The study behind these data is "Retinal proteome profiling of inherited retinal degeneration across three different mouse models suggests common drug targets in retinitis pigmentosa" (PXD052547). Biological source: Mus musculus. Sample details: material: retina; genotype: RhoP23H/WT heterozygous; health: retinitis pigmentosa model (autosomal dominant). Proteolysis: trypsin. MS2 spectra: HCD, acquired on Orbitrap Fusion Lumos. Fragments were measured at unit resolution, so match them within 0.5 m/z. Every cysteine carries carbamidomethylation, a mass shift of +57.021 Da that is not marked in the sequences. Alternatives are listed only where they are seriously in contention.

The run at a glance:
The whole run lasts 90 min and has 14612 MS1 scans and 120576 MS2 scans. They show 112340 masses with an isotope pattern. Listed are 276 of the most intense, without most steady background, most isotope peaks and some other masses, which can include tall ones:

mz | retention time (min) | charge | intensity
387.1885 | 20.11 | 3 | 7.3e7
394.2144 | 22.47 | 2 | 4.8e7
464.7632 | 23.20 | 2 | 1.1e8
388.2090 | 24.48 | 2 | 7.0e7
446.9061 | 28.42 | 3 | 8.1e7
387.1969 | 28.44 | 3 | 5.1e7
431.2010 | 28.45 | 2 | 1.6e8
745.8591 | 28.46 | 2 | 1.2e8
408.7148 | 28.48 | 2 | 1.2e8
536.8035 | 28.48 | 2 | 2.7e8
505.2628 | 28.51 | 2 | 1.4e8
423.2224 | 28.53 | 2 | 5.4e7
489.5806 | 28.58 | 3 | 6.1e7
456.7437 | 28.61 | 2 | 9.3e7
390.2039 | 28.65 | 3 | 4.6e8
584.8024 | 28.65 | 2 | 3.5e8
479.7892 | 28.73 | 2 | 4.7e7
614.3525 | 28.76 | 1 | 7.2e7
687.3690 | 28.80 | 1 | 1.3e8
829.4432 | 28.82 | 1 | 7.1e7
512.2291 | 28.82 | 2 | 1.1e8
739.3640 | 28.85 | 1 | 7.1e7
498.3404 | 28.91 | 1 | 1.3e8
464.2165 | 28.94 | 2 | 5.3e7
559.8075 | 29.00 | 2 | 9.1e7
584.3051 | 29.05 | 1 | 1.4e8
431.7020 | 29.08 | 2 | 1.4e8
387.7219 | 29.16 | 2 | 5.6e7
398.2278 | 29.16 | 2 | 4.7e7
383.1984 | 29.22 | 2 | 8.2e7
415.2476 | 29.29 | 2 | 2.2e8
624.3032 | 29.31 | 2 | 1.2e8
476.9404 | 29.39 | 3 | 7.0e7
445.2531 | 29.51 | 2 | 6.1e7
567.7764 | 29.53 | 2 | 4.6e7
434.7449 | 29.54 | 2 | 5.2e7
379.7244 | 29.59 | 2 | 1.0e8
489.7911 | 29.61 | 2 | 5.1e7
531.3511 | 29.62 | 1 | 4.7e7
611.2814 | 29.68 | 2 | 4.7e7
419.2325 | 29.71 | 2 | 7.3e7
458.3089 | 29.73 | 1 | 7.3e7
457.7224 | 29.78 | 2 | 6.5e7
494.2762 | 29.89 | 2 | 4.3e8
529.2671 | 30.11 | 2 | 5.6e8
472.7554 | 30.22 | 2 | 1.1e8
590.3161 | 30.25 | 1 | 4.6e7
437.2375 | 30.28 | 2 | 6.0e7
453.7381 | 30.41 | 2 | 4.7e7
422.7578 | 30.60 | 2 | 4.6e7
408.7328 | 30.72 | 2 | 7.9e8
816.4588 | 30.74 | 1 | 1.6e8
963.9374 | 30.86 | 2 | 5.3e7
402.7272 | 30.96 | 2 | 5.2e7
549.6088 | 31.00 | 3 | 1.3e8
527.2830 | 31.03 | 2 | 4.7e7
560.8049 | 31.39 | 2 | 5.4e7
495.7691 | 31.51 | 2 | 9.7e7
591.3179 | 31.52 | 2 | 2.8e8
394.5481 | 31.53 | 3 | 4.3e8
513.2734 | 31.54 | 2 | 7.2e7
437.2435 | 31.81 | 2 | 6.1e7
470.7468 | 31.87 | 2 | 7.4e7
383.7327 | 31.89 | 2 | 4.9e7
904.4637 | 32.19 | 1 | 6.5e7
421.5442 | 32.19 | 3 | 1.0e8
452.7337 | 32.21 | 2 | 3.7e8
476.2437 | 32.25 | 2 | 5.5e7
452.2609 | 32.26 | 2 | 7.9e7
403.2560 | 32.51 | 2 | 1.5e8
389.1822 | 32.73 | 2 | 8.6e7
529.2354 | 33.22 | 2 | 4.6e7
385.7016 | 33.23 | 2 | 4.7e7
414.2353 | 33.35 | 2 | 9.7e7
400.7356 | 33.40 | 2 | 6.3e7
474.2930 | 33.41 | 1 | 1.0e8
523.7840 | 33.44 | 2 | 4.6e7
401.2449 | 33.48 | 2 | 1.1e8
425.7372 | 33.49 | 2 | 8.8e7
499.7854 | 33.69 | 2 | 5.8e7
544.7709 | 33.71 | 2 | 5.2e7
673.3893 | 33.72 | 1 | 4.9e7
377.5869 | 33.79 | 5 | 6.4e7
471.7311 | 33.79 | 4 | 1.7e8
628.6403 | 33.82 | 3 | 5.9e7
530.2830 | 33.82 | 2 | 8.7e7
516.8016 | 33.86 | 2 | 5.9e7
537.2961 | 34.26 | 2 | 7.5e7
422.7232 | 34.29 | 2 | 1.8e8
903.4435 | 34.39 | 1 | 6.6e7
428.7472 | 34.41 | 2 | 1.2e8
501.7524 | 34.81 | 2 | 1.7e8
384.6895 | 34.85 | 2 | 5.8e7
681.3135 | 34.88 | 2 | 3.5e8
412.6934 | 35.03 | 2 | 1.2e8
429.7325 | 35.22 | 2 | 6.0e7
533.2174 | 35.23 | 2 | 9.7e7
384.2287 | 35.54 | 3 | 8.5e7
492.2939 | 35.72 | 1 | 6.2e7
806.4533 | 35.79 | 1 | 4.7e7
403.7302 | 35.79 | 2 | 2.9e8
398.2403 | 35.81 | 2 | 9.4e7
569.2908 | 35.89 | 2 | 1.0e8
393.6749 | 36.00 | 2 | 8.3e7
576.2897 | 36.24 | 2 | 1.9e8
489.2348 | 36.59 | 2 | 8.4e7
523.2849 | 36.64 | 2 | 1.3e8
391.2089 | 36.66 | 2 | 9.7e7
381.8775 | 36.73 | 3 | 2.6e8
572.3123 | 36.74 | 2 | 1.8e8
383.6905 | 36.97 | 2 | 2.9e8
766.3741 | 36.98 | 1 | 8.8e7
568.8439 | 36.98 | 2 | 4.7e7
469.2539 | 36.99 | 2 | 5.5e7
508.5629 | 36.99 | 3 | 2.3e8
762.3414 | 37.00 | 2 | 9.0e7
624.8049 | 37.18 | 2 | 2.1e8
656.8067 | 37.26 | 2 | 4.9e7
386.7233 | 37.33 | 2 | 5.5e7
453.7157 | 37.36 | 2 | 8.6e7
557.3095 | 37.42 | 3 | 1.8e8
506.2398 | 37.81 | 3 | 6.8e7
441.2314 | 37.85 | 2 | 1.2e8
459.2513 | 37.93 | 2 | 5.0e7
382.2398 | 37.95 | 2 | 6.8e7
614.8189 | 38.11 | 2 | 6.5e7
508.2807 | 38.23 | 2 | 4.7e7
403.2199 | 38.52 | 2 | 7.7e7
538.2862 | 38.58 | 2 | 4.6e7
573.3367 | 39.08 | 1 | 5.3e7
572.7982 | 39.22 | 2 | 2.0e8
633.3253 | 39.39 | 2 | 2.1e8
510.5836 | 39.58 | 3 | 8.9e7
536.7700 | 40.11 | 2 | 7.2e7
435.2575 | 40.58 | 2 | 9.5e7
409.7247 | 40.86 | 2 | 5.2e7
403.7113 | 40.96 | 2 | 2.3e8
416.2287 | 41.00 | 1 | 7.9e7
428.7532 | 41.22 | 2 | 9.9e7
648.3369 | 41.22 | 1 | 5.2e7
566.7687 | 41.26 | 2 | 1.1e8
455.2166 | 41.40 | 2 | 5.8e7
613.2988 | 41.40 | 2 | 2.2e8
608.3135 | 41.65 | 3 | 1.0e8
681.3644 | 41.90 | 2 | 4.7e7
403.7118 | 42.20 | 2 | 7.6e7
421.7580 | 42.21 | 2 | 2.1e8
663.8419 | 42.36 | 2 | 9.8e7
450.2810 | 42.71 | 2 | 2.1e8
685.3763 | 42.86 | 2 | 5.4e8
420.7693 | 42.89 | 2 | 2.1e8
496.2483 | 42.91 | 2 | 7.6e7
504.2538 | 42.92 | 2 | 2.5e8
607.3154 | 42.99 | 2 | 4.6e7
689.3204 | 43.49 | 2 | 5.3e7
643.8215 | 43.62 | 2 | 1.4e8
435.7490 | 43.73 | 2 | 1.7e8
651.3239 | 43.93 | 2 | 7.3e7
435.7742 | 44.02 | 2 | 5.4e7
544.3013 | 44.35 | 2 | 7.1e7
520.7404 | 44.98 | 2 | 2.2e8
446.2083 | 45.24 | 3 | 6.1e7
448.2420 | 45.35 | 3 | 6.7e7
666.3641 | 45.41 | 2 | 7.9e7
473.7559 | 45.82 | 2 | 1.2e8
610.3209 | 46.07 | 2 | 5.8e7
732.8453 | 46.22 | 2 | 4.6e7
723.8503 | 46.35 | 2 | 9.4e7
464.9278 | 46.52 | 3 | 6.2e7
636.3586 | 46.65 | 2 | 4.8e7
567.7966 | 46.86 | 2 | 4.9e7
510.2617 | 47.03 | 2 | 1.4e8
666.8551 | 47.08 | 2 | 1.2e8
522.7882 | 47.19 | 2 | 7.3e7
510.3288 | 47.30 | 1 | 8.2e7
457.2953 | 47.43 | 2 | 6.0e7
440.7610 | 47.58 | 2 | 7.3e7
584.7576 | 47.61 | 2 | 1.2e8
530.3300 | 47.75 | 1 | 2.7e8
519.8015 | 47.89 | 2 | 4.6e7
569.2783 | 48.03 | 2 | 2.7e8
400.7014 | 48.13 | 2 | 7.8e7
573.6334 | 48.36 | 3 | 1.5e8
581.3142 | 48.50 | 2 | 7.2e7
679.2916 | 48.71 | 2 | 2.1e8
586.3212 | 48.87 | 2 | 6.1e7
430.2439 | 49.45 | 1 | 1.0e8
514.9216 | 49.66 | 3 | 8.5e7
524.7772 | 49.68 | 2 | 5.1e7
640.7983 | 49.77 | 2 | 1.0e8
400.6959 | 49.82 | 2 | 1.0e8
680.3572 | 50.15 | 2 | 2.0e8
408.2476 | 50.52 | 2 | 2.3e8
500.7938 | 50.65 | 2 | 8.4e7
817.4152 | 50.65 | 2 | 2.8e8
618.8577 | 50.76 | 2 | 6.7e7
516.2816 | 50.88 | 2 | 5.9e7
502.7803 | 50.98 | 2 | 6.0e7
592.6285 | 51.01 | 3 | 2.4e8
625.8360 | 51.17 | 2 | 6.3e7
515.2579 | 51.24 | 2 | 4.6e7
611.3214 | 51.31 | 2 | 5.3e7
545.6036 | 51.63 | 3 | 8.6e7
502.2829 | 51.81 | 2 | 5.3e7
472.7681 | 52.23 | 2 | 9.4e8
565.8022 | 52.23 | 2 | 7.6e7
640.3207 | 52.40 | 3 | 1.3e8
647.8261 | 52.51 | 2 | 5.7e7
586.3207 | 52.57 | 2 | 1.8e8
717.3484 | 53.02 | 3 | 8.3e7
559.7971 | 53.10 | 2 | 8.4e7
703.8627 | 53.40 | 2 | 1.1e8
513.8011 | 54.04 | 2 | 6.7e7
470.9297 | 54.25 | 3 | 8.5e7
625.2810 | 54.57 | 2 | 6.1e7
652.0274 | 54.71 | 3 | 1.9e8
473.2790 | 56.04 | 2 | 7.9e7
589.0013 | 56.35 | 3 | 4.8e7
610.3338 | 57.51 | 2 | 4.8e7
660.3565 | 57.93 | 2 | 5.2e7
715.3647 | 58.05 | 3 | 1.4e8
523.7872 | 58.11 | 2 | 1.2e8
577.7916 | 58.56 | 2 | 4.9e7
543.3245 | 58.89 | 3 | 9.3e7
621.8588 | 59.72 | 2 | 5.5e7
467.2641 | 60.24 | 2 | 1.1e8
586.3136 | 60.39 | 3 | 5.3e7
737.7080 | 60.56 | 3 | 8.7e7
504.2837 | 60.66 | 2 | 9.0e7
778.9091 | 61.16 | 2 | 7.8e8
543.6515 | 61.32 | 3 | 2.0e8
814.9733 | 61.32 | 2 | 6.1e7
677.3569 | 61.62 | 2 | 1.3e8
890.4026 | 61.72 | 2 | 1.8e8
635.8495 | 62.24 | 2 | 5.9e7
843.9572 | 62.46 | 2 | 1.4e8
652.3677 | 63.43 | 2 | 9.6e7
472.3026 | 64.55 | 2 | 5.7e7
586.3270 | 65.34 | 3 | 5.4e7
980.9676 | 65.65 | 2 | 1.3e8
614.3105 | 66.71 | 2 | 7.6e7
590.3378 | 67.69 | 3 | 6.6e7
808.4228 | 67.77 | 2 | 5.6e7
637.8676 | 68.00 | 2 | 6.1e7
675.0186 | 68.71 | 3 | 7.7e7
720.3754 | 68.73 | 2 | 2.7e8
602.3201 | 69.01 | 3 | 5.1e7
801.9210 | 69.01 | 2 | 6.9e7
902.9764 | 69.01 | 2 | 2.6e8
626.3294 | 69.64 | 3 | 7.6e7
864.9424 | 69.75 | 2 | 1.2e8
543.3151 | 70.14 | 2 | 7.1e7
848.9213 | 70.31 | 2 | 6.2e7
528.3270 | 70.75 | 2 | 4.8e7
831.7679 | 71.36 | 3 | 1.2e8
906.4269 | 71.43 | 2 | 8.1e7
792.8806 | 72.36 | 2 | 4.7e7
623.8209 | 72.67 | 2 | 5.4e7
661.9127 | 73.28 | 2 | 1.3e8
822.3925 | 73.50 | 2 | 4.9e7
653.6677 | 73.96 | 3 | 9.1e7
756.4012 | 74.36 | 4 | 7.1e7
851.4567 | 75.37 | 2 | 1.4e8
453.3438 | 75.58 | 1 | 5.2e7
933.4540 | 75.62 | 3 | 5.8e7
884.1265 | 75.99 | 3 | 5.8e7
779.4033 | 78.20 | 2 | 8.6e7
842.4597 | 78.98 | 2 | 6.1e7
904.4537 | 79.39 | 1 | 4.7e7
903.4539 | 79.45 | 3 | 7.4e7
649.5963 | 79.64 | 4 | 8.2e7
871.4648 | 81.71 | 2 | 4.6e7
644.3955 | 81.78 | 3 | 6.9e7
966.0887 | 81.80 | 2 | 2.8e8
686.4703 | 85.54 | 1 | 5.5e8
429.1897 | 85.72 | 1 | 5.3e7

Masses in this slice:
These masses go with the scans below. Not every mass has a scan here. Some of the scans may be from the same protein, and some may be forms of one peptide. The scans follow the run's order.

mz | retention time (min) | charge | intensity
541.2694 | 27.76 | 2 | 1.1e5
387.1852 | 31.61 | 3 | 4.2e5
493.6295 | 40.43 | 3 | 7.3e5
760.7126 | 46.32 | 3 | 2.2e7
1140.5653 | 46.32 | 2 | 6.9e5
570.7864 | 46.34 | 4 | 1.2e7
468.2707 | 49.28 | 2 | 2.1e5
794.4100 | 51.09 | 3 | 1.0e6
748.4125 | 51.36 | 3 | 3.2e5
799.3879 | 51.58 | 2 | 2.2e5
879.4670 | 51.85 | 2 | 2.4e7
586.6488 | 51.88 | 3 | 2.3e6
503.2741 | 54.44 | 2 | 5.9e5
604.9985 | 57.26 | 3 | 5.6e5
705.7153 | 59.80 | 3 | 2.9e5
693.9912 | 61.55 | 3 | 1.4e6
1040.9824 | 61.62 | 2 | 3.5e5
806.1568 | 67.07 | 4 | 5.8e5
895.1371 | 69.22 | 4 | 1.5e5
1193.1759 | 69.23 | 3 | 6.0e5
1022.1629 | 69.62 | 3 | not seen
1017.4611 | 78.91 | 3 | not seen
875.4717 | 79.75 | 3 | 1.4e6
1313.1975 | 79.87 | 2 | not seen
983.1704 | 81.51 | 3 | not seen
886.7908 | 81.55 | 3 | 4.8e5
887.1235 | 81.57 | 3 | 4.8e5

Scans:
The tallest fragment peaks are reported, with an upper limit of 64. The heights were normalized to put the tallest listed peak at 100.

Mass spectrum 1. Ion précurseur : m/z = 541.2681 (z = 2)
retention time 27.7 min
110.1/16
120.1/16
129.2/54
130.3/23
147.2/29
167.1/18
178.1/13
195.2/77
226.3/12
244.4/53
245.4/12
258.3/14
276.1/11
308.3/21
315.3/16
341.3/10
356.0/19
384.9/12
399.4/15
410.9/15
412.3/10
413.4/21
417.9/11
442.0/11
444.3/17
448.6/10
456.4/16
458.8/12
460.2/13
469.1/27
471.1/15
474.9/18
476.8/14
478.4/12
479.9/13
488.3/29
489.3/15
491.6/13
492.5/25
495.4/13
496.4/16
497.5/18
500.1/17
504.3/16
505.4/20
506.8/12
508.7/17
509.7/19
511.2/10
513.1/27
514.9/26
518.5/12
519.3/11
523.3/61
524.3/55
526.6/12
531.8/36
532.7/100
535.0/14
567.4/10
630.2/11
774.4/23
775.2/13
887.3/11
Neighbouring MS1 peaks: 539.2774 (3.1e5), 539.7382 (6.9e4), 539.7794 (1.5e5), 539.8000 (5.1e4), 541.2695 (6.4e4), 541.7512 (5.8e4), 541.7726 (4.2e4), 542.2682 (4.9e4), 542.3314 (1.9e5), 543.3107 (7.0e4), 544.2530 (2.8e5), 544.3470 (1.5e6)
Candidate sequences:
1. GHLSNEEAPK, probability 99%
Source protein: Death-inducer obliterator 1 (Dido1, Q8C9B9)
Fragment ions: 147.2 = y1 | 244.4 = y2 | 315.3 = y3 | 444.3 = y4 | 774.4 = y7 | 513.1 = y9^2 | 195.2 = b2 | 308.3 = b3 | 129.2 = y1-H2O | 226.3 = y2-H2O | 167.1 = a2 | 532.7 = prec-H2O^2 | 110.1 = H immonium | 775.2 = y7 iso1

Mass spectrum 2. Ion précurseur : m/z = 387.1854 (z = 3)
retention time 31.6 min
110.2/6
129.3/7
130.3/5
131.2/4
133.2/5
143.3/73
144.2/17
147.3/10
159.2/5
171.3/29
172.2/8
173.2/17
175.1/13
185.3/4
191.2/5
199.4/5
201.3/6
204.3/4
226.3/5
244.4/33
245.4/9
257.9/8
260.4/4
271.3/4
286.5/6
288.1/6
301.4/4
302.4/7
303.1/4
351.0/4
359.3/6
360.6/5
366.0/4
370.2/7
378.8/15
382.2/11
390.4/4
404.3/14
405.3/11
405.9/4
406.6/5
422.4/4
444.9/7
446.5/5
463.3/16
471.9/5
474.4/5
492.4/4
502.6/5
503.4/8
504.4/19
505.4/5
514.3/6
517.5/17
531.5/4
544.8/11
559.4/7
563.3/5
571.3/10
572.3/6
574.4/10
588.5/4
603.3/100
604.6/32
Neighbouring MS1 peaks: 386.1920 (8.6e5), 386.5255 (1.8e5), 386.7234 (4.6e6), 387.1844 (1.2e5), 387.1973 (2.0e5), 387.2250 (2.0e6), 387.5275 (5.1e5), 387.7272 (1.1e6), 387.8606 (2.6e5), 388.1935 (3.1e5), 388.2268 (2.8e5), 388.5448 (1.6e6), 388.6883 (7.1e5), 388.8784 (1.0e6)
Candidate sequences:
1. AASEEASGQGPR, probability 55%
Source protein: SH2 domain-containing protein 4A (Sh2d4a, Q9D7V1), if the peptide is right
Fragment ions: 175.1 = y1 | 514.3 = y5 | 544.8 = y11^2 | 143.3 = b2 | 359.3 = b4

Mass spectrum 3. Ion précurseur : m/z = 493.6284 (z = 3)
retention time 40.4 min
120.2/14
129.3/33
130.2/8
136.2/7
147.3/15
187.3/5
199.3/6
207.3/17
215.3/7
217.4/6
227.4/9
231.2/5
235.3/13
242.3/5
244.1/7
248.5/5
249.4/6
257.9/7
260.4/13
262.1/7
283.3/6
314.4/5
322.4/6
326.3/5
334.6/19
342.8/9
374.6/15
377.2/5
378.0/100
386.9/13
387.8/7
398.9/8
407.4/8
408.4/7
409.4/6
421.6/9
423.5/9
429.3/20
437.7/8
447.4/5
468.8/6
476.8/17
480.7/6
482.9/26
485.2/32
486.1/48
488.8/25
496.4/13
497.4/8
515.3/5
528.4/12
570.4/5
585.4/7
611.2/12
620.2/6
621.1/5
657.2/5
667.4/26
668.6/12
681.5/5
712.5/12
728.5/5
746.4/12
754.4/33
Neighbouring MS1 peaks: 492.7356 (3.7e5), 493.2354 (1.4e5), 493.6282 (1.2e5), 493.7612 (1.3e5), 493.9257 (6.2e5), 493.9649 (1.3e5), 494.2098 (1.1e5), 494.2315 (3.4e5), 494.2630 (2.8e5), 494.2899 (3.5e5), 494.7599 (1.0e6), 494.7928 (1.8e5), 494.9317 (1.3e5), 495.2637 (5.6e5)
Candidate sequences:
1. DKELVKLTQYLK via the M+1 peak, probability 85%
Source protein: Ubiquitin-like domain-containing CTD phosphatase 1 (Ublcp1, Q8BGR9)
Fragment ions: 147.3 = y1 | 260.4 = y2 | 423.5 = y3 | 447.4 = y7^2 | 585.4 = b5 | 528.4 = b9^2 | 407.4 = b10^3 | 129.3 = y1-H2O | 242.3 = y2-H2O | 136.2 = Y immonium

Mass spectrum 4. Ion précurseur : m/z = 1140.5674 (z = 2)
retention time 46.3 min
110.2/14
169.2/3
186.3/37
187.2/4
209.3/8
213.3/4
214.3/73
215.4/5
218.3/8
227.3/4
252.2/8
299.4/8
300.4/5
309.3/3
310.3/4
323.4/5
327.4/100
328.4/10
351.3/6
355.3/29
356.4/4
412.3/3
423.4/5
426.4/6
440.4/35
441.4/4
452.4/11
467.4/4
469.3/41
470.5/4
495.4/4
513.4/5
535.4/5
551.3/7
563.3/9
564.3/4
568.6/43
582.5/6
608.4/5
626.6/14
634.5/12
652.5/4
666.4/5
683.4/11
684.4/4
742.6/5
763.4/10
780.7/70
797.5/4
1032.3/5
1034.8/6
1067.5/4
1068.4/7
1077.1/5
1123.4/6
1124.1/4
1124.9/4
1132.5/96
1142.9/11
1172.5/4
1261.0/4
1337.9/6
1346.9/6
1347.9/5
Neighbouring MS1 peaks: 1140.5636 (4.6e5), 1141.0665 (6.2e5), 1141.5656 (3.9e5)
Candidate sequences:
1. NVIIWGNHSSTQYPDVNHAK, probability 99%
Source protein: Malate dehydrogenase, cytoplasmic (Mdh1, P14152)
Fragment ions: 218.3 = y2 | 355.3 = y3 | 469.3 = y4 | 568.6 = y5 | 780.7 = y7 | 1346.9 = y12 | 214.3 = b2 | 327.4 = b3 | 440.4 = b4 | 626.6 = b5 | 797.5 = b7 | 1337.9 = b12 | 452.4 = y4-NH3 | 551.3 = y5-NH3 | 763.4 = y7-NH3 | 309.3 = b3-H2O | 310.3 = b3-NH3 | 423.4 = b4-NH3 | 608.4 = b5-H2O | 186.3 = a2 | 299.4 = a3 | 412.3 = a4 | 683.4 = y6 or b6 | 110.2 = H immonium | 356.4 = y3 iso1 | 441.4 = b4 iso1 | 470.5 = y4 iso1 | 1347.9 = y12 iso1

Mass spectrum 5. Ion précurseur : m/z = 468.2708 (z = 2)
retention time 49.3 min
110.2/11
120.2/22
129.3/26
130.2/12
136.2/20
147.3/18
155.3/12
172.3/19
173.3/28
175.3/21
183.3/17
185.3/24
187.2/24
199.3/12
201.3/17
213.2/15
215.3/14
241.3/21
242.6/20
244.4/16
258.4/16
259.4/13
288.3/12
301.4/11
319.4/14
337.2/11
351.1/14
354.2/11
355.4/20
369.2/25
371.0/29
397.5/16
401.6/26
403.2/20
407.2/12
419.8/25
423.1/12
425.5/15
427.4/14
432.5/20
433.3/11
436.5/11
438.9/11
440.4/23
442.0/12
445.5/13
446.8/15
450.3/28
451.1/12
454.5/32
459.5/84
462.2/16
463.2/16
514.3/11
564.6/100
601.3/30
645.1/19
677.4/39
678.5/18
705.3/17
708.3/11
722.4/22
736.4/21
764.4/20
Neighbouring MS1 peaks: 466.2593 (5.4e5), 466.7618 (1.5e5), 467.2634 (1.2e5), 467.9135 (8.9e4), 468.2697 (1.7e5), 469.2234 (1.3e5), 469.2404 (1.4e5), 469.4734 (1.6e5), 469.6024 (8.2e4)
Candidate sequences:
1. NGSIYILR, probability 99%
Source protein: BBSome complex member BBS1 (Bbs1, Q3V3N7)
Fragment ions: 175.3 = y1 | 288.3 = y2 | 401.6 = y3 | 564.6 = y4 | 677.4 = y5 | 172.3 = b2 | 155.3 = b2-NH3 | 241.3 = b3-H2O | 459.5 = prec-H2O^2 | 136.2 = Y immonium | 678.5 = y5 iso1

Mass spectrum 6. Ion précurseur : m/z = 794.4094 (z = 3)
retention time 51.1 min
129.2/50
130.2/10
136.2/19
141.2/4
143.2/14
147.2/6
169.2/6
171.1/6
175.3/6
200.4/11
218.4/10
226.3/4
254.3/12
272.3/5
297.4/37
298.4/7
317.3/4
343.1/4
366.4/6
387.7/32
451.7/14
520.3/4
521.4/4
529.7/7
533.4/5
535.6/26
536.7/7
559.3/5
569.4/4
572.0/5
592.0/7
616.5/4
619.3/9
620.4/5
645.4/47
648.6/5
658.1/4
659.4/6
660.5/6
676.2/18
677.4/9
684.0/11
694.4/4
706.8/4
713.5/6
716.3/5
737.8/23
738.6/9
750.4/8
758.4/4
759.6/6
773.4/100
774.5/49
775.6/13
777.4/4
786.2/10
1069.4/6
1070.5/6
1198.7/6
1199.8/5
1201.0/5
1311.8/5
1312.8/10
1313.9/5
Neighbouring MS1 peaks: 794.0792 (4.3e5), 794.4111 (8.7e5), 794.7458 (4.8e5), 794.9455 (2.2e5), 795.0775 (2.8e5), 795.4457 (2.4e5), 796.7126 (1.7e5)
Candidate sequences:
1. GLYDGPVHEVMLPAKPGSGTQAR via the M+1 peak, probability 85%
Source protein: Dihydropyrimidinase-related protein 4 (Dpysl4, O35098)
Fragment ions: 619.3 = y6 | 676.2 = y7 | 773.4 = y8 | 387.7 = y8^2 | 451.7 = y9^2 | 1069.4 = y11 | 535.6 = y11^2 | 592.0 = y12^2 | 737.8 = y21^3 | 171.1 = b2 | 1198.7 = b11 | 1311.8 = b12 | 143.2 = a2 | 136.2 = Y immonium | 677.4 = y7 iso1 | 774.5 = y8 iso1 | 1199.8 = b11 iso1

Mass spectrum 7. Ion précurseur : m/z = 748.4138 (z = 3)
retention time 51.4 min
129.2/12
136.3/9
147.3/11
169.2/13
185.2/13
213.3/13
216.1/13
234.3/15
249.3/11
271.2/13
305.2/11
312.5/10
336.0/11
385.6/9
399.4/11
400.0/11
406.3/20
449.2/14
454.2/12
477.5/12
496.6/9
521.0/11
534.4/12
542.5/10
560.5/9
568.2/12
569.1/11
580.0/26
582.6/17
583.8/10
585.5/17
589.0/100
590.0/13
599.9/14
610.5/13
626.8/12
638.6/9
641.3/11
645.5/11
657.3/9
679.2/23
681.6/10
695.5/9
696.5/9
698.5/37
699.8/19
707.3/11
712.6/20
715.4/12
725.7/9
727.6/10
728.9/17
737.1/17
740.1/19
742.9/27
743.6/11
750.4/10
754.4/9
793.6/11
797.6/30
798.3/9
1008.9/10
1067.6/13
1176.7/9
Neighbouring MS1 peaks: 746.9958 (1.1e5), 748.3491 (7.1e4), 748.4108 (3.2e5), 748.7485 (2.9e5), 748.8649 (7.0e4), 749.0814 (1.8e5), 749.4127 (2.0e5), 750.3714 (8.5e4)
Candidate sequences:
1. KSVK[Carbamyl]VIVVGNPANTNCLTASK, probability 45%
2. K[Carbamyl]SVKVIVVGNPANTNCLTASK, probability 40%
Same sequence; the site is what is uncertain.
Source protein: Malate dehydrogenase, cytoplasmic (Mdh1, P14152)
Fragment ions (first sequence): 234.3 = y2 | 305.2 = y3 | 406.3 = y4 | 1176.7 = y11 | 589.0 = y11^2 | 216.1 = b2 | 585.5 = b5 | 698.5 = b6 | 797.6 = b7 | 399.4 = b7^2 | 477.5 = b9^2 | 1067.6 = b10 | 534.4 = b10^2 | 129.2 = y1-H2O

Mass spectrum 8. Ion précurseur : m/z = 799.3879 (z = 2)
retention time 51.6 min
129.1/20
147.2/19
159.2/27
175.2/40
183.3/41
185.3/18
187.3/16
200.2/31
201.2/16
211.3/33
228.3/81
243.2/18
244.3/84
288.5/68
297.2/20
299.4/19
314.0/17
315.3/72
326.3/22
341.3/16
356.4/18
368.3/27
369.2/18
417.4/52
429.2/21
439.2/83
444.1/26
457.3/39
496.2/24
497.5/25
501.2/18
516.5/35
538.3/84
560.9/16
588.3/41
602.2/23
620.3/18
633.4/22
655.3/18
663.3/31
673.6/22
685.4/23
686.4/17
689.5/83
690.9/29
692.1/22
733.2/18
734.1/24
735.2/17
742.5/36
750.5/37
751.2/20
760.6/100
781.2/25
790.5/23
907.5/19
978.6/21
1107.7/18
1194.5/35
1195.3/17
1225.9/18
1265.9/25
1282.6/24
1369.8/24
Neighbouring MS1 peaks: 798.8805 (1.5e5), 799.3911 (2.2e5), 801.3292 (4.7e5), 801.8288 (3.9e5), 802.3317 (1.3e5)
Candidate sequences:
1. ASSSASEAFATSNVLR, probability 90%
Source protein: Ventral anterior homeobox 2 (Vax2, Q9WTP9)
Fragment ions: 175.2 = y1 | 288.5 = y2 | 501.2 = y4 | 588.3 = y5 | 689.5 = y6 | 760.6 = y7 | 907.5 = y8 | 978.6 = y9 | 1107.7 = y10 | 1194.5 = y11 | 1265.9 = y12 | 633.4 = y12^2 | 159.2 = b2 | 620.3 = b7 | 228.3 = b3-H2O | 315.3 = b4-H2O | 602.2 = b7-H2O | 790.5 = prec-H2O^2 | 1195.3 = y11 iso1

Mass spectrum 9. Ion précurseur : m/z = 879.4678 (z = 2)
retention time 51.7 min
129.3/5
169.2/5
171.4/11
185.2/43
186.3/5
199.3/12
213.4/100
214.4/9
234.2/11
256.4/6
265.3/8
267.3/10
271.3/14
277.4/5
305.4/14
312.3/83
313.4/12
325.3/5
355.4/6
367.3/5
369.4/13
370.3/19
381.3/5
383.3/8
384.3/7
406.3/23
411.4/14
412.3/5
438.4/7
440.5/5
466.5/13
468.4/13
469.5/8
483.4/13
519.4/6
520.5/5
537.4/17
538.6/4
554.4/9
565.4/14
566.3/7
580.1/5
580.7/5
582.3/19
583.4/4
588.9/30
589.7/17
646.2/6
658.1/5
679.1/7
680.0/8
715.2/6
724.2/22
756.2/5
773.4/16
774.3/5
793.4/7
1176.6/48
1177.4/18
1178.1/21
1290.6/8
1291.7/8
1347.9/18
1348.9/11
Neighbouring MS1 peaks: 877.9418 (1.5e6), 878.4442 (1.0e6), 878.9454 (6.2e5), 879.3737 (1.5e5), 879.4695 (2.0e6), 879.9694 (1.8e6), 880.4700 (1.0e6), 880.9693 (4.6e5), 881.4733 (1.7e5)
Candidate sequences:
1. VIVVGNPANTNCLTASK, probability 99%
Source protein: Malate dehydrogenase, cytoplasmic (Mdh1, P14152)
Fragment ions: 234.2 = y2 | 305.4 = y3 | 406.3 = y4 | 519.4 = y5 | 793.4 = y7 | 1176.6 = y11 | 588.9 = y11^2 | 1290.6 = y12 | 1347.9 = y13 | 724.2 = y14^2 | 773.4 = y15^2 | 213.4 = b2 | 312.3 = b3 | 411.4 = b4 | 468.4 = b5 | 582.3 = b6 | 129.3 = y1-H2O | 565.4 = b6-NH3 | 185.2 = a2 | 383.3 = a4 | 440.5 = a5 | 554.4 = a6 | 412.3 = b4 iso1 | 583.4 = b6 iso1 | 1348.9 = y13 iso1

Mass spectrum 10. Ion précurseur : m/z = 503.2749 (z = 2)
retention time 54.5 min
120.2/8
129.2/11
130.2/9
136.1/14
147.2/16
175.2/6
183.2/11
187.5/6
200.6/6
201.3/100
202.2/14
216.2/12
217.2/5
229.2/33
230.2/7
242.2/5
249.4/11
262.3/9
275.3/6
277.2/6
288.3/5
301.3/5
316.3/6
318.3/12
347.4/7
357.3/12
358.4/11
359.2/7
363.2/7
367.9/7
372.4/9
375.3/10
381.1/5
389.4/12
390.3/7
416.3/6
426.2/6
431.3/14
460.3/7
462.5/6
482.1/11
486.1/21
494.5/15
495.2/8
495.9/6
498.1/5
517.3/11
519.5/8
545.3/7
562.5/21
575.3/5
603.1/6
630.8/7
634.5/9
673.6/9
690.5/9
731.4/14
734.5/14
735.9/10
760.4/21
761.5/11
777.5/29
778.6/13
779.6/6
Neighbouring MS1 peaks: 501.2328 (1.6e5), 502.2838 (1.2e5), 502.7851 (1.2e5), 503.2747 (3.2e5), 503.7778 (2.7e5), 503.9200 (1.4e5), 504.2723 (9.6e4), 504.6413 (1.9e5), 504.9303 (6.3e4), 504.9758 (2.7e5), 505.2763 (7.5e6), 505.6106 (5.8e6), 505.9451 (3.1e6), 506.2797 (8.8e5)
Candidate sequences:
1. EVEKMNKK, probability 95%
Source protein: Poly [ADP-ribose] polymerase 1 (Parp1, P11103)
Fragment ions: 147.2 = y1 | 275.3 = y2 | 389.4 = y3 | 777.5 = y6 | 229.2 = b2 | 731.4 = b6 | 129.2 = y1-H2O | 760.4 = y6-NH3 | 201.3 = a2 | 494.5 = prec-H2O^2 | 761.5 = y6-NH3 iso1 | 778.6 = y6 iso1

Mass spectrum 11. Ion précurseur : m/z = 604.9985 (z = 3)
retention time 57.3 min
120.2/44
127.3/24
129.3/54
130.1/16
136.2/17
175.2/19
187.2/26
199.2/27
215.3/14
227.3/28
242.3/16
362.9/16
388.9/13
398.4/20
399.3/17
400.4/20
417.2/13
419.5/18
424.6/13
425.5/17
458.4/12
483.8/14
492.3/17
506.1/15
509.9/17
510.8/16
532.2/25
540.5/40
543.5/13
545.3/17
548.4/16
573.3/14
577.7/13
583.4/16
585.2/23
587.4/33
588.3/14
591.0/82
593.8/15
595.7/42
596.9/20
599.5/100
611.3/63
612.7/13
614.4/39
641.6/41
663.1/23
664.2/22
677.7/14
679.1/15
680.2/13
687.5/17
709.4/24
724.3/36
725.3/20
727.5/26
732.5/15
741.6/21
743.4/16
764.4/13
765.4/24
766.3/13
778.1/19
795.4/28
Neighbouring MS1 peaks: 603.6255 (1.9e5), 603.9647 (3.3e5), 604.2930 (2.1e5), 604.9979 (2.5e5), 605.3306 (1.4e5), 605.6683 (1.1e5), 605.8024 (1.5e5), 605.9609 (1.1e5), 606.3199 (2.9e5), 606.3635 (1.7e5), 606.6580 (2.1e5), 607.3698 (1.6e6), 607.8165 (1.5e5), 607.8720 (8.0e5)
Candidate sequences:
1. KLSSAMSAAK[Carbamyl]AIADHIR, probability 90%
Source protein: Malate dehydrogenase, cytoplasmic (Mdh1, P14152)
Fragment ions: 175.2 = y1 | 540.5 = y4 | 611.3 = y5 | 724.3 = y6 | 795.4 = y7 | 483.8 = y8^2 | 242.3 = b2 | 388.9 = b8^2 | 509.9 = b10^2 | 545.3 = b11^2 | 725.3 = y6 iso1

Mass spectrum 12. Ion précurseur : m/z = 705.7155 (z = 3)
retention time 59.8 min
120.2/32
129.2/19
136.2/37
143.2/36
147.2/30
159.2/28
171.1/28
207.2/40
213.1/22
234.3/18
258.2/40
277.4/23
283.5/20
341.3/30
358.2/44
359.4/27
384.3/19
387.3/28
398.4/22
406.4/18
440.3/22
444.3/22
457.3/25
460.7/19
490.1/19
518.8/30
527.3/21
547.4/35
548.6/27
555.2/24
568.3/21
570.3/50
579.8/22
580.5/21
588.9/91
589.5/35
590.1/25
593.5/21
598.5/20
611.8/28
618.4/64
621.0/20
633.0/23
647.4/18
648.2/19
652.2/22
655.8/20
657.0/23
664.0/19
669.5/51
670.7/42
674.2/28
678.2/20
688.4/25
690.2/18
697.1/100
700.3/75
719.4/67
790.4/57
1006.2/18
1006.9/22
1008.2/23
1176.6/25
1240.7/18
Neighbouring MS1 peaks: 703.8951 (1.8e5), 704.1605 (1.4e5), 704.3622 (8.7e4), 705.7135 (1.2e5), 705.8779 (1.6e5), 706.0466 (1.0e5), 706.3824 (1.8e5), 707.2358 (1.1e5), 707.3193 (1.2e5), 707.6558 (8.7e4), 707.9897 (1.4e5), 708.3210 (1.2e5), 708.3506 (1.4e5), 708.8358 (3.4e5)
Against scan 9, the neutral mass is about 357.20 Da heavier. Shared peaks include scan 9's y2, y4, y11 and y11^2. Shifted by that mass: that scan's b2 to 570.3 (b5 here), b3 to 669.5 (b6 here).
Candidate sequences:
1. SVK[Carbamyl]VIVVGNPANTNCLTASK, probability 90%
Source protein: Malate dehydrogenase, cytoplasmic (Mdh1, P14152)
Fragment ions: 147.2 = y1 | 234.3 = y2 | 406.4 = y4 | 1176.6 = y11 | 588.9 = y11^2 | 674.2 = y13^2 | 358.2 = b3 | 457.3 = b4 | 570.3 = b5 | 669.5 = b6 | 518.8 = b10^2 | 611.8 = b12^2 | 440.3 = b4-NH3 | 159.2 = a2

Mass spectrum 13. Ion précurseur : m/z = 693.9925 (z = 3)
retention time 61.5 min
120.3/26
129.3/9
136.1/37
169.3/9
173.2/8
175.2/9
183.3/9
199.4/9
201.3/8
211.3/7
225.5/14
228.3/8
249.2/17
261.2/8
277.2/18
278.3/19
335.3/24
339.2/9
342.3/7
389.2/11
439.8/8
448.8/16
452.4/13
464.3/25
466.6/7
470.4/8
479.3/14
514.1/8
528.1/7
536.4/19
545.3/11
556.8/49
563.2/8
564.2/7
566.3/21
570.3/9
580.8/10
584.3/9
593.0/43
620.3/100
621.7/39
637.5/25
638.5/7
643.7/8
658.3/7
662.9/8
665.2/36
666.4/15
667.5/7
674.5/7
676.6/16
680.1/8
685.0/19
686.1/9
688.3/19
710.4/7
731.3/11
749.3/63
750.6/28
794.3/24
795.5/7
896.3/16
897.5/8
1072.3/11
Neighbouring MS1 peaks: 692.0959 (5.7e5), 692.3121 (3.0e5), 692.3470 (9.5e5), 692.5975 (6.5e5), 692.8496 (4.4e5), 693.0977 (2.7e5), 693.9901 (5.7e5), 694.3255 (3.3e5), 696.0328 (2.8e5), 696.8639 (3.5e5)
Candidate sequences:
1. SHNLNVEYNIFEGVECR, probability 99%
Source protein: Dihydropyrimidinase-related protein 4 (Dpysl4, O35098)
Fragment ions: 175.2 = y1 | 335.3 = y2 | 464.3 = y3 | 563.2 = y4 | 620.3 = y5 | 749.3 = y6 | 896.3 = y7 | 448.8 = y7^2 | 339.2 = b3 | 452.4 = b4 | 566.3 = b5 | 794.3 = b7 | 479.3 = b8^2 | 536.4 = b9^2 | 593.0 = b10^2 | 545.3 = y4-H2O | 470.4 = b8-H2O^2 | 750.6 = b13-H2O^2 | 665.2 = y16^3 or b6 | 731.3 = y6-H2O or b12^2 | 688.3 = prec-H2O^3 | 120.3 = F immonium | 136.1 = Y immonium | 795.5 = b7 iso1 | 897.5 = y7 iso1

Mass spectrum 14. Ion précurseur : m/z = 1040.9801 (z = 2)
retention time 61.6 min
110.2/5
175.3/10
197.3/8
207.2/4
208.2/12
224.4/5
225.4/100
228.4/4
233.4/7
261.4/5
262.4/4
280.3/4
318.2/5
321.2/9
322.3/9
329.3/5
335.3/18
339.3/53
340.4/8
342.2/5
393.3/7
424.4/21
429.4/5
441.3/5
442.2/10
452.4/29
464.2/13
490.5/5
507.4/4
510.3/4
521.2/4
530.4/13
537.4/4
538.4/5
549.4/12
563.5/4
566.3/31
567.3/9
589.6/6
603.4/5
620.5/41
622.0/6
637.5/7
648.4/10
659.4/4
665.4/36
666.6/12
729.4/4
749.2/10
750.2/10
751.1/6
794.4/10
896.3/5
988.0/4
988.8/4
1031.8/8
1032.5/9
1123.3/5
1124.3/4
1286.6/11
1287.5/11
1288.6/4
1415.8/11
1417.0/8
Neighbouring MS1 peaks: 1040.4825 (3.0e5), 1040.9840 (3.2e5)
Candidate sequences:
1. SHNLNVEYNIFEGVECR via the M+1 peak, probability 70%
2. SHNLNVEYN[Deamidated]IFEGVECR, probability 20%
The 1 Da shift has two readings: isotope or deamidation.
Source protein: Dihydropyrimidinase-related protein 4 (Dpysl4, O35098)
Fragment ions (first sequence): 175.3 = y1 | 335.3 = y2 | 464.2 = y3 | 563.5 = y4 | 620.5 = y5 | 1286.6 = y10 | 1415.8 = y11 | 225.4 = b2 | 339.3 = b3 | 452.4 = b4 | 566.3 = b5 | 665.4 = b6 | 794.4 = b7 | 666.6 = b11^2 | 318.2 = y2-NH3 | 603.4 = y5-NH3 | 207.2 = b2-H2O | 208.2 = b2-NH3 | 321.2 = b3-H2O | 549.4 = b5-NH3 | 648.4 = b6-NH3 | 197.3 = a2 | 424.4 = a4 | 538.4 = a5 | 637.5 = a6 | 749.2 = y12-H2O^2 or y6 | 1031.8 = prec-H2O^2 | 110.2 = H immonium | 567.3 = b5 iso1 | 1287.5 = y10 iso1 | 1417.0 = y11 iso1

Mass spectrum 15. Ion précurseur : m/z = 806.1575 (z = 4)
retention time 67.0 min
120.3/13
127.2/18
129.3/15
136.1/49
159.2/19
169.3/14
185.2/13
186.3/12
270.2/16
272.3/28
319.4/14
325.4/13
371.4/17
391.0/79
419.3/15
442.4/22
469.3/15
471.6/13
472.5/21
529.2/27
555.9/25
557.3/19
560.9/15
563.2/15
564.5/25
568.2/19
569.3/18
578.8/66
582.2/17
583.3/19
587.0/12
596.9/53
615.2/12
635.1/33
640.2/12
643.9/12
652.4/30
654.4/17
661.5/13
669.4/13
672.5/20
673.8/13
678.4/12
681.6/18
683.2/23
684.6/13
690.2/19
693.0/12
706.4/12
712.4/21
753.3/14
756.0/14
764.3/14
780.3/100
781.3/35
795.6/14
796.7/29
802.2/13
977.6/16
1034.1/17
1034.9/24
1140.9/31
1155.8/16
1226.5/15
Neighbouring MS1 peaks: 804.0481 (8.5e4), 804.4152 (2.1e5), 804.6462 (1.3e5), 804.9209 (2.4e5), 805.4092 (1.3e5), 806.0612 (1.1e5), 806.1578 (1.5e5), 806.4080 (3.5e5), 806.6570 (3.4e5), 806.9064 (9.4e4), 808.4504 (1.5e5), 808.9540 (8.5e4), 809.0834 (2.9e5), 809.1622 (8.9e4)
Against scan 4, the neutral mass is about 941.48 Da heavier. Recurring here: that scan's y4, y5 and y7.
Candidate sequences:
1. LGVTADDVK[Carbamyl]NVIIWGNHSSTQYPDVNHAK, probability 85%
Source protein: Malate dehydrogenase, cytoplasmic (Mdh1, P14152)
Fragment ions: 469.3 = y4 | 568.2 = y5 | 683.2 = y6 | 780.3 = y7 | 391.0 = y7^2 | 587.0 = y10^2 | 673.8 = y12^2 | 977.6 = y17^2 | 1034.1 = y18^2 | 1140.9 = y20^2 | 1226.5 = y21^2 | 270.2 = b3 | 371.4 = b4 | 442.4 = b5 | 557.3 = b6 | 635.1 = b12^2 | 654.4 = b7-H2O | 753.3 = b8-H2O | 136.1 = Y immonium | 159.2 = W immonium | 781.3 = y7 iso1

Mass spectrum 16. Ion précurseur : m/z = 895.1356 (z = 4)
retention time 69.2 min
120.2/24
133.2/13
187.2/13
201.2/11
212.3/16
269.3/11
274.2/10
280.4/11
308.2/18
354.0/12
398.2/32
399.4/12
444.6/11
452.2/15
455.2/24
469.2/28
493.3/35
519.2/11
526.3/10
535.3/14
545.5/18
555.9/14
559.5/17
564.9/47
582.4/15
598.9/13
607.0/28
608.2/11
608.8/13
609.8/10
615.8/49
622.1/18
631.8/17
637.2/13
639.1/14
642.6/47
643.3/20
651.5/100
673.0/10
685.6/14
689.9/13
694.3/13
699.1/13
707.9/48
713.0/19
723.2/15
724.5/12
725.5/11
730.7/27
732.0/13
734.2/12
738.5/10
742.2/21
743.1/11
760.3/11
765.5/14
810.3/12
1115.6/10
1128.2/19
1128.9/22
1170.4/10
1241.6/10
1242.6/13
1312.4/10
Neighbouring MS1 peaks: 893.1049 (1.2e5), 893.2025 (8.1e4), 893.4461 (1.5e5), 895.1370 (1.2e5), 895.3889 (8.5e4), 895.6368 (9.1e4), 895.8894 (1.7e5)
Candidate sequences:
1. QTFTGHESDINAICFFPNGEAICTGSDDASCR, probability 90%
Source protein: Guanine nucleotide-binding protein G(I)/G(S)/G(T) subunit beta-3 (Gnb3, Q61011)
Fragment ions: 493.3 = y4 | 723.2 = y6 | 810.3 = y7 | 564.9 = y10^2 | 1241.6 = y11 | 1312.4 = y12 | 535.3 = b5 | 444.6 = b8^2 | 615.8 = b11^2 | 651.5 = b12^2 | 707.9 = b13^2 | 120.2 = F immonium

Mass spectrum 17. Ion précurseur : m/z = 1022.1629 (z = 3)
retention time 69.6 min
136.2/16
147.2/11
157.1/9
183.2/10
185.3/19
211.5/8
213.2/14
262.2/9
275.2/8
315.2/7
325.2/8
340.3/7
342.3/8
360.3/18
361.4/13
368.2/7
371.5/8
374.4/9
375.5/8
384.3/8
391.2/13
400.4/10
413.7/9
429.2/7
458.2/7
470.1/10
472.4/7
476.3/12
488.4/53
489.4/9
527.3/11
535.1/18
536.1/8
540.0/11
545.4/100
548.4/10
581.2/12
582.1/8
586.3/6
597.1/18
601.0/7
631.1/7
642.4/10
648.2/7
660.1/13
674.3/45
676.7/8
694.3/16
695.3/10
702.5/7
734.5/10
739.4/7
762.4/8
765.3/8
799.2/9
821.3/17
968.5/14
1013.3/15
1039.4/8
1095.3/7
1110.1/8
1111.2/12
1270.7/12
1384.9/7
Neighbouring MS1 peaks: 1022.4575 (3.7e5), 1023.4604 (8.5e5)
Candidate sequences:
1. THTLQLANTDPLYPDFSTTAN[Deamidated]NICIDK, probability 60%
2. THTLQLANTDPLYPDFSTTANNICIDK via the M+1 peak, probability 25%
3. THTLQLANTDPLYPDFSTTANN[Deamidated]ICIDK, probability 10%
Source protein: N-acetylgalactosamine kinase (Galk2, Q68FH4)
Fragment ions (first sequence): 147.2 = y1 | 262.2 = y2 | 535.1 = y4 | 648.2 = y5 | 762.4 = y6 | 799.2 = y14^2 | 340.3 = b3 | 581.2 = b5 | 694.3 = b6 | 765.3 = b7 | 1095.3 = b10 | 548.4 = b10^2 | 597.1 = b11^2 | 631.1 = y5-NH3 | 136.2 = Y immonium | 536.1 = y4 iso1

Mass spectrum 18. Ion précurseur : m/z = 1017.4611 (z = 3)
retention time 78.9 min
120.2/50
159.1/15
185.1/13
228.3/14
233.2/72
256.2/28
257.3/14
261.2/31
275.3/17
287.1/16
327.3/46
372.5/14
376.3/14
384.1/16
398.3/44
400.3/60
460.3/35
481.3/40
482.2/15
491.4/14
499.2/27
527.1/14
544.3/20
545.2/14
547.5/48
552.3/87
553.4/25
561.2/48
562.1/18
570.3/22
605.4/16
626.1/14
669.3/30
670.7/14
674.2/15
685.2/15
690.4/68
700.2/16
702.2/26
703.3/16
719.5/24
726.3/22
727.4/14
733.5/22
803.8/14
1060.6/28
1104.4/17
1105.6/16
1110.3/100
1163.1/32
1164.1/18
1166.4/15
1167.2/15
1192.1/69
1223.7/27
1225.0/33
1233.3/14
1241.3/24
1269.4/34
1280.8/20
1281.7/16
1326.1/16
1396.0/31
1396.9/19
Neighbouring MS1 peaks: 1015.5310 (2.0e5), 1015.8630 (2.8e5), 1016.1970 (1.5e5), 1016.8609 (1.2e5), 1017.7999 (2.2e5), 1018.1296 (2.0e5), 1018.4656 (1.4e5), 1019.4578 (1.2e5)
Candidate sequences:
1. FLDDNNIVTSSGDTTCALWDIETGQQK plus a sodium ion in place of a proton (+21.982 Da), site not determined, probability 90%
Source protein: Guanine nucleotide-binding protein G(I)/G(S)/G(T) subunit beta-3 (Gnb3, Q61011)
Fragment ions: 275.3 = y2 | 460.3 = y4 | 561.2 = y5 | 690.4 = y6 | 1104.4 = y9 | 1060.6 = y19^2 | 1110.3 = y20^2 | 1166.4 = y21^2 | 1223.7 = y22^2 | 1280.8 = y23^2 | 1396.0 = y25^2 | 261.2 = b2 | 376.3 = b3 | 491.4 = b4 | 605.4 = b5 | 719.5 = b6 | 544.3 = y5-NH3 | 702.2 = b6-NH3 | 233.2 = a2 | 120.2 = F immonium | 159.1 = W immonium | 562.1 = y5 iso1

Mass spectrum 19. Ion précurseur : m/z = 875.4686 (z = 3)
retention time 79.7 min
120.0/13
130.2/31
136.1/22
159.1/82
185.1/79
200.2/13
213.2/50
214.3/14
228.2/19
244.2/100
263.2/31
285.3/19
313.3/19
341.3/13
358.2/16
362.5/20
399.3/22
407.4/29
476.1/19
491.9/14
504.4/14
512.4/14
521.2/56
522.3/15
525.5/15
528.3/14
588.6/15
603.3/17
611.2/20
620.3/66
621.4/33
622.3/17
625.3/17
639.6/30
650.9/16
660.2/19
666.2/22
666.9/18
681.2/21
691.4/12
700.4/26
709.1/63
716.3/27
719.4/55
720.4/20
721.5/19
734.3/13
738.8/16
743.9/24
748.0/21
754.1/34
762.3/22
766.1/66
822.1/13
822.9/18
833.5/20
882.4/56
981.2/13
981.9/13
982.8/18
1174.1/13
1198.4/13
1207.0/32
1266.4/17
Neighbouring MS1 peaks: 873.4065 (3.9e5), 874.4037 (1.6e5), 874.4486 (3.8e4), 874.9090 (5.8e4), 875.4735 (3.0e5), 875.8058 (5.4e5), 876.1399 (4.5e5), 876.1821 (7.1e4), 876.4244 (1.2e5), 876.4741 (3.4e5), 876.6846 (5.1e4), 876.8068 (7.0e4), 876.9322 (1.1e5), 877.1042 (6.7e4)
Candidate sequences:
1. LVEGILHAPDAGWGNLVYVVNYPK, probability 99%
Source protein: TAR DNA-binding protein 43 (Tardbp, Q921F2)
Fragment ions: 244.2 = y2 | 407.4 = y3 | 521.2 = y4 | 620.3 = y5 | 719.4 = y6 | 882.4 = y7 | 1207.0 = y22^2 | 213.2 = b2 | 399.3 = b4 | 512.4 = b5 | 625.3 = b6 | 762.3 = b7 | 833.5 = b8 | 709.1 = b14^2 | 766.1 = b15^2 | 822.9 = b16^2 | 603.3 = y5-NH3 | 185.1 = a2 | 136.1 = Y immonium | 159.1 = W immonium | 522.3 = y4 iso1 | 621.4 = y5 iso1 | 720.4 = y6 iso1

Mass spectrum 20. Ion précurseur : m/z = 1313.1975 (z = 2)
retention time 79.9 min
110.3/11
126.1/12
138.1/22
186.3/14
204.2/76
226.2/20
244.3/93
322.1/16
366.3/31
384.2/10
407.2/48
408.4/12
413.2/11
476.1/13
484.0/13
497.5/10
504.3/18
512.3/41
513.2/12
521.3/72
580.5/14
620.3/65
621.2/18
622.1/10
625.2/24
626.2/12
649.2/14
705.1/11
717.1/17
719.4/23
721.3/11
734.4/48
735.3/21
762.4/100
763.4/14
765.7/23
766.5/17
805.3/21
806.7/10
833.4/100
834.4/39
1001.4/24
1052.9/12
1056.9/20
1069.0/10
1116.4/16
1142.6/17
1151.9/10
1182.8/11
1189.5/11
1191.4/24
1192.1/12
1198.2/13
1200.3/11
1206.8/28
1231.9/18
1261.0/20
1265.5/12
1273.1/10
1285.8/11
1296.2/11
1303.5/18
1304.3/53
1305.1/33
Candidate sequences:
1. LVEGILHAPDAGWGNLVYVVNYPK via the M+1 peak, probability 65%
2. LVEGILHAPDAGWGN[Deamidated]LVYVVNYPK, probability 15%
The 1 Da shift has two readings: isotope or deamidation.
Source protein: TAR DNA-binding protein 43 (Tardbp, Q921F2), if the peptide is right
Fragment ions (first sequence): 244.3 = y2 | 407.2 = y3 | 521.3 = y4 | 620.3 = y5 | 719.4 = y6 | 1265.5 = y11 | 1206.8 = y22^2 | 512.3 = b5 | 762.4 = b7 | 833.4 = b8 | 226.2 = y2-H2O | 504.3 = y4-NH3 | 734.4 = a7 | 408.4 = y3 iso1 | 513.2 = b5 iso1 | 621.2 = y5 iso1 | 763.4 = b7 iso1 | 834.4 = b8 iso1

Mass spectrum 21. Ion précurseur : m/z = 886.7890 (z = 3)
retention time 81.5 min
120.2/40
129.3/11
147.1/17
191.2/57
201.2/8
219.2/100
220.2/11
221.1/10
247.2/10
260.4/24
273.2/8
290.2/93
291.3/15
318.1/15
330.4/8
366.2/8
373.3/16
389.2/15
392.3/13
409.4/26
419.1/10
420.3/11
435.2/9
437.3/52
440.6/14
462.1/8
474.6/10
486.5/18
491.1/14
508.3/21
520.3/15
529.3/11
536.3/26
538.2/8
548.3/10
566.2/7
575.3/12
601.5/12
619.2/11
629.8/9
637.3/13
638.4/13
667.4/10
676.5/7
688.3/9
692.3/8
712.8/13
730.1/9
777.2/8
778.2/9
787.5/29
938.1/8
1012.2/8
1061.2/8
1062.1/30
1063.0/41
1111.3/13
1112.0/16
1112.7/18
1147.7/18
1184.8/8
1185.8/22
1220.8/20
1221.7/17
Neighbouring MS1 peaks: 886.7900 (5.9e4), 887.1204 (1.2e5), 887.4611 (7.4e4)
Candidate sequences:
1. AFAFVTFADDKVAQSLCGEDLIIK, probability 99%
Source protein: TAR DNA-binding protein 43 (Tardbp, Q921F2)
Fragment ions: 147.1 = y1 | 373.3 = y3 | 486.5 = y4 | 601.5 = y5 | 787.5 = y7 | 1147.7 = y10 | 638.4 = y11^2 | 938.1 = y17^2 | 1062.1 = y19^2 | 1220.8 = y22^2 | 219.2 = b2 | 290.2 = b3 | 437.3 = b4 | 536.3 = b5 | 637.3 = b6 | 692.3 = b13^2 | 201.2 = b2-H2O | 191.2 = a2 | 508.3 = a5 | 120.2 = F immonium

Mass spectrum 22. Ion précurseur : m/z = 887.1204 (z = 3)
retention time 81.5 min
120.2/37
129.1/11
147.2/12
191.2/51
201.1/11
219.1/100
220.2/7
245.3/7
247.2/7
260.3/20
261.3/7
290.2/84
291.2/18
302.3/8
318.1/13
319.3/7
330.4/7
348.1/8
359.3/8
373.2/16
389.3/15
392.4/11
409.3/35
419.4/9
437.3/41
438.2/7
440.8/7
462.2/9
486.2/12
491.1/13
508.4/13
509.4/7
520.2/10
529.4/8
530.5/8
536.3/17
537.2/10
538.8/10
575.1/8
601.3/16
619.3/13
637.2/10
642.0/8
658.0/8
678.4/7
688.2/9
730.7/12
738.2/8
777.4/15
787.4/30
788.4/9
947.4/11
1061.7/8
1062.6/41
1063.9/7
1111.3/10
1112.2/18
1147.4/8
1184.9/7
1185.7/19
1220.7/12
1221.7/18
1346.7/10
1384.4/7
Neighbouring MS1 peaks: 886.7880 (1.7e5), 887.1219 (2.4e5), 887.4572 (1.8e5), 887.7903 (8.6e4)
Against scan 21, this peptide measures about 0.99 Da heavier. Recurring here: scan 21's b4, b5, b6, y1, y3, y5, y7 and y10.
Candidate sequences:
1. AFAFVTFADDKVAQ[Deamidated]SLCGEDLIIK, probability 60%
2. AFAFVTFADDKVAQSLCGEDLIIK via the M+1 peak, probability 15%
The 1 Da shift has two readings: isotope or deamidation.
Source protein: TAR DNA-binding protein 43 (Tardbp, Q921F2), if the peptide is right
Fragment ions (first sequence): 147.2 = y1 | 260.3 = y2 | 373.2 = y3 | 601.3 = y5 | 787.4 = y7 | 947.4 = y8 | 1147.4 = y10 | 1062.6 = y19^2 | 1112.2 = y20^2 | 219.1 = b2 | 290.2 = b3 | 437.3 = b4 | 536.3 = b5 | 637.2 = b6 | 129.1 = y1-H2O | 201.1 = b2-H2O | 619.3 = b6-H2O | 191.2 = a2 | 409.3 = a4 | 508.4 = a5 | 486.2 = y4 or b9^2 | 1185.7 = y21^2 or a11 | 120.2 = F immonium | 438.2 = b4 iso1 | 788.4 = y7 iso1

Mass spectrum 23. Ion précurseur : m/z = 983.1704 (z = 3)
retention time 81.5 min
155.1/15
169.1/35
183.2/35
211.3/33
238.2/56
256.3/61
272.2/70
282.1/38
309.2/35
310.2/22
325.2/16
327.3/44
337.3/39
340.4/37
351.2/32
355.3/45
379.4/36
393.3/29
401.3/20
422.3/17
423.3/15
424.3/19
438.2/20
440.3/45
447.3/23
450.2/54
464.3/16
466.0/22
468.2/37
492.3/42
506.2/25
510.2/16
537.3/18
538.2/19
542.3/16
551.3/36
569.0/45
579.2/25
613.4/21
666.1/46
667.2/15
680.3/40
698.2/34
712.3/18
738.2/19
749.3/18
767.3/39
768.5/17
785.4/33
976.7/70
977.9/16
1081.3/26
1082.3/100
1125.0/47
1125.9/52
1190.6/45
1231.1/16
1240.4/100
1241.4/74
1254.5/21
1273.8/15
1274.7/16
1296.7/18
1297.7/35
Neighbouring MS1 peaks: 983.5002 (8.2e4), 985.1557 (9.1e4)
Candidate sequences:
1. GPTVLTESPLPALPASAATFLMDQHEPR via the M+1 peak, probability 70%
2. GPTVLTESPLPALPASAATFLMDQ[Deamidated]HEPR, probability 20%
The 1 Da shift has two readings: isotope or deamidation.
Source protein: BBSome complex member BBS1 (Bbs1, Q3V3N7)
Fragment ions (first sequence): 272.2 = y2 | 401.3 = y3 | 538.2 = y4 | 666.1 = y5 | 976.7 = y18^2 | 1125.0 = y21^2 | 1240.4 = y23^2 | 1296.7 = y24^2 | 155.1 = b2 | 256.3 = b3 | 355.3 = b4 | 468.2 = b5 | 785.4 = b8 | 393.3 = b8^2 | 1231.1 = y23-H2O^2 | 551.3 = b6-H2O | 680.3 = b7-H2O | 1273.8 = b25^2 or y10 | 667.2 = y5 iso1

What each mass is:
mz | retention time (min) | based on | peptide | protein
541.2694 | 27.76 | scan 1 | GHLSNEEAPK | Dido1
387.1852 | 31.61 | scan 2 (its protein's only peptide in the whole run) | AASEEASGQGPR (uncertain) | Sh2d4a, if the peptide is right (rests on one peptide)
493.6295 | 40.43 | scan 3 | DKELVKLTQYLK via the M+1 peak | Ublcp1
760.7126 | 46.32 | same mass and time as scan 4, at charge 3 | NVIIWGNHSSTQYPDVNHAK | Mdh1
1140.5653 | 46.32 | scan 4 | NVIIWGNHSSTQYPDVNHAK | Mdh1
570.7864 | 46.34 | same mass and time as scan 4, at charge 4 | NVIIWGNHSSTQYPDVNHAK | Mdh1
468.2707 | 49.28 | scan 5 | NGSIYILR | Bbs1
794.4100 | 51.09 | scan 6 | GLYDGPVHEVMLPAKPGSGTQAR via the M+1 peak | Dpysl4
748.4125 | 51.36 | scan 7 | KSVK[Carbamyl]VIVVGNPANTNCLTASK (site uncertain) | Mdh1
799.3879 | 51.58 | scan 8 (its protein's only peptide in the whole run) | ASSSASEAFATSNVLR | Vax2 (rests on one peptide)
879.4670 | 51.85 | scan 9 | VIVVGNPANTNCLTASK | Mdh1
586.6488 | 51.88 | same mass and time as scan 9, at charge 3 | VIVVGNPANTNCLTASK | Mdh1
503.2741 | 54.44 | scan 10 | EVEKMNKK | Parp1
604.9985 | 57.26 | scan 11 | KLSSAMSAAK[Carbamyl]AIADHIR | Mdh1
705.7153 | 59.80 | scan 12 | SVK[Carbamyl]VIVVGNPANTNCLTASK | Mdh1
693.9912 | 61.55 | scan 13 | SHNLNVEYNIFEGVECR | Dpysl4
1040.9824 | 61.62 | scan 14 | SHNLNVEYNIFEGVECR via the M+1 peak (uncertain) | Dpysl4
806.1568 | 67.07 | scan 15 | LGVTADDVK[Carbamyl]NVIIWGNHSSTQYPDVNHAK | Mdh1
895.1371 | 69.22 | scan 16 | QTFTGHESDINAICFFPNGEAICTGSDDASCR | Gnb3
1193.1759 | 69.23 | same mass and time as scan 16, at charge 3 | QTFTGHESDINAICFFPNGEAICTGSDDASCR | Gnb3
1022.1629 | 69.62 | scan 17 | THTLQLANTDPLYPDFSTTAN[Deamidated]NICIDK (modification uncertain) | Galk2
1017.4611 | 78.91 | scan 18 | FLDDNNIVTSSGDTTCALWDIETGQQK, carrying a sodium ion in place of a proton (+21.982 Da) at an undetermined site | Gnb3
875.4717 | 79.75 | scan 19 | LVEGILHAPDAGWGNLVYVVNYPK | Tardbp
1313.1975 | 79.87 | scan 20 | LVEGILHAPDAGWGNLVYVVNYPK via the M+1 peak (uncertain) | Tardbp, if the peptide is right
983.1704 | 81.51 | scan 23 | GPTVLTESPLPALPASAATFLMDQHEPR via the M+1 peak (uncertain) | Bbs1
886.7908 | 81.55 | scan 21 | AFAFVTFADDKVAQSLCGEDLIIK | Tardbp
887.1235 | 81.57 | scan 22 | AFAFVTFADDKVAQ[Deamidated]SLCGEDLIIK (uncertain) | Tardbp, if the peptide is right

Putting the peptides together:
- Scans 4, 7, 9, 11, 12 and 15: 6 peptides of Malate dehydrogenase, cytoplasmic (Mdh1, P14152). These scans cover residues 122-142, 171-199 and 239-255 of its 334 residues.
- Scans 5 and 23: 2 peptides of BBSome complex member BBS1 (Bbs1, Q3V3N7). These scans cover residues 73-100 and 269-276 of its 593 residues.
- Scans 6, 13 and 14: 2 peptides of Dihydropyrimidinase-related protein 4 (Dpysl4, O35098). These scans cover residues 424-440 and 497-519 of its 572 residues.
- Scans 16 and 18: 2 peptides of Guanine nucleotide-binding protein G(I)/G(S)/G(T) subunit beta-3 (Gnb3, Q61011). These scans cover residues 151-177 and 220-251 of its 340 residues.
- Scans 19 and 21: 2 peptides of TAR DNA-binding protein 43 (Tardbp, Q921F2). These scans cover residues 56-79 and 228-251 of its 414 residues. Scans 20 and 22 may belong here too.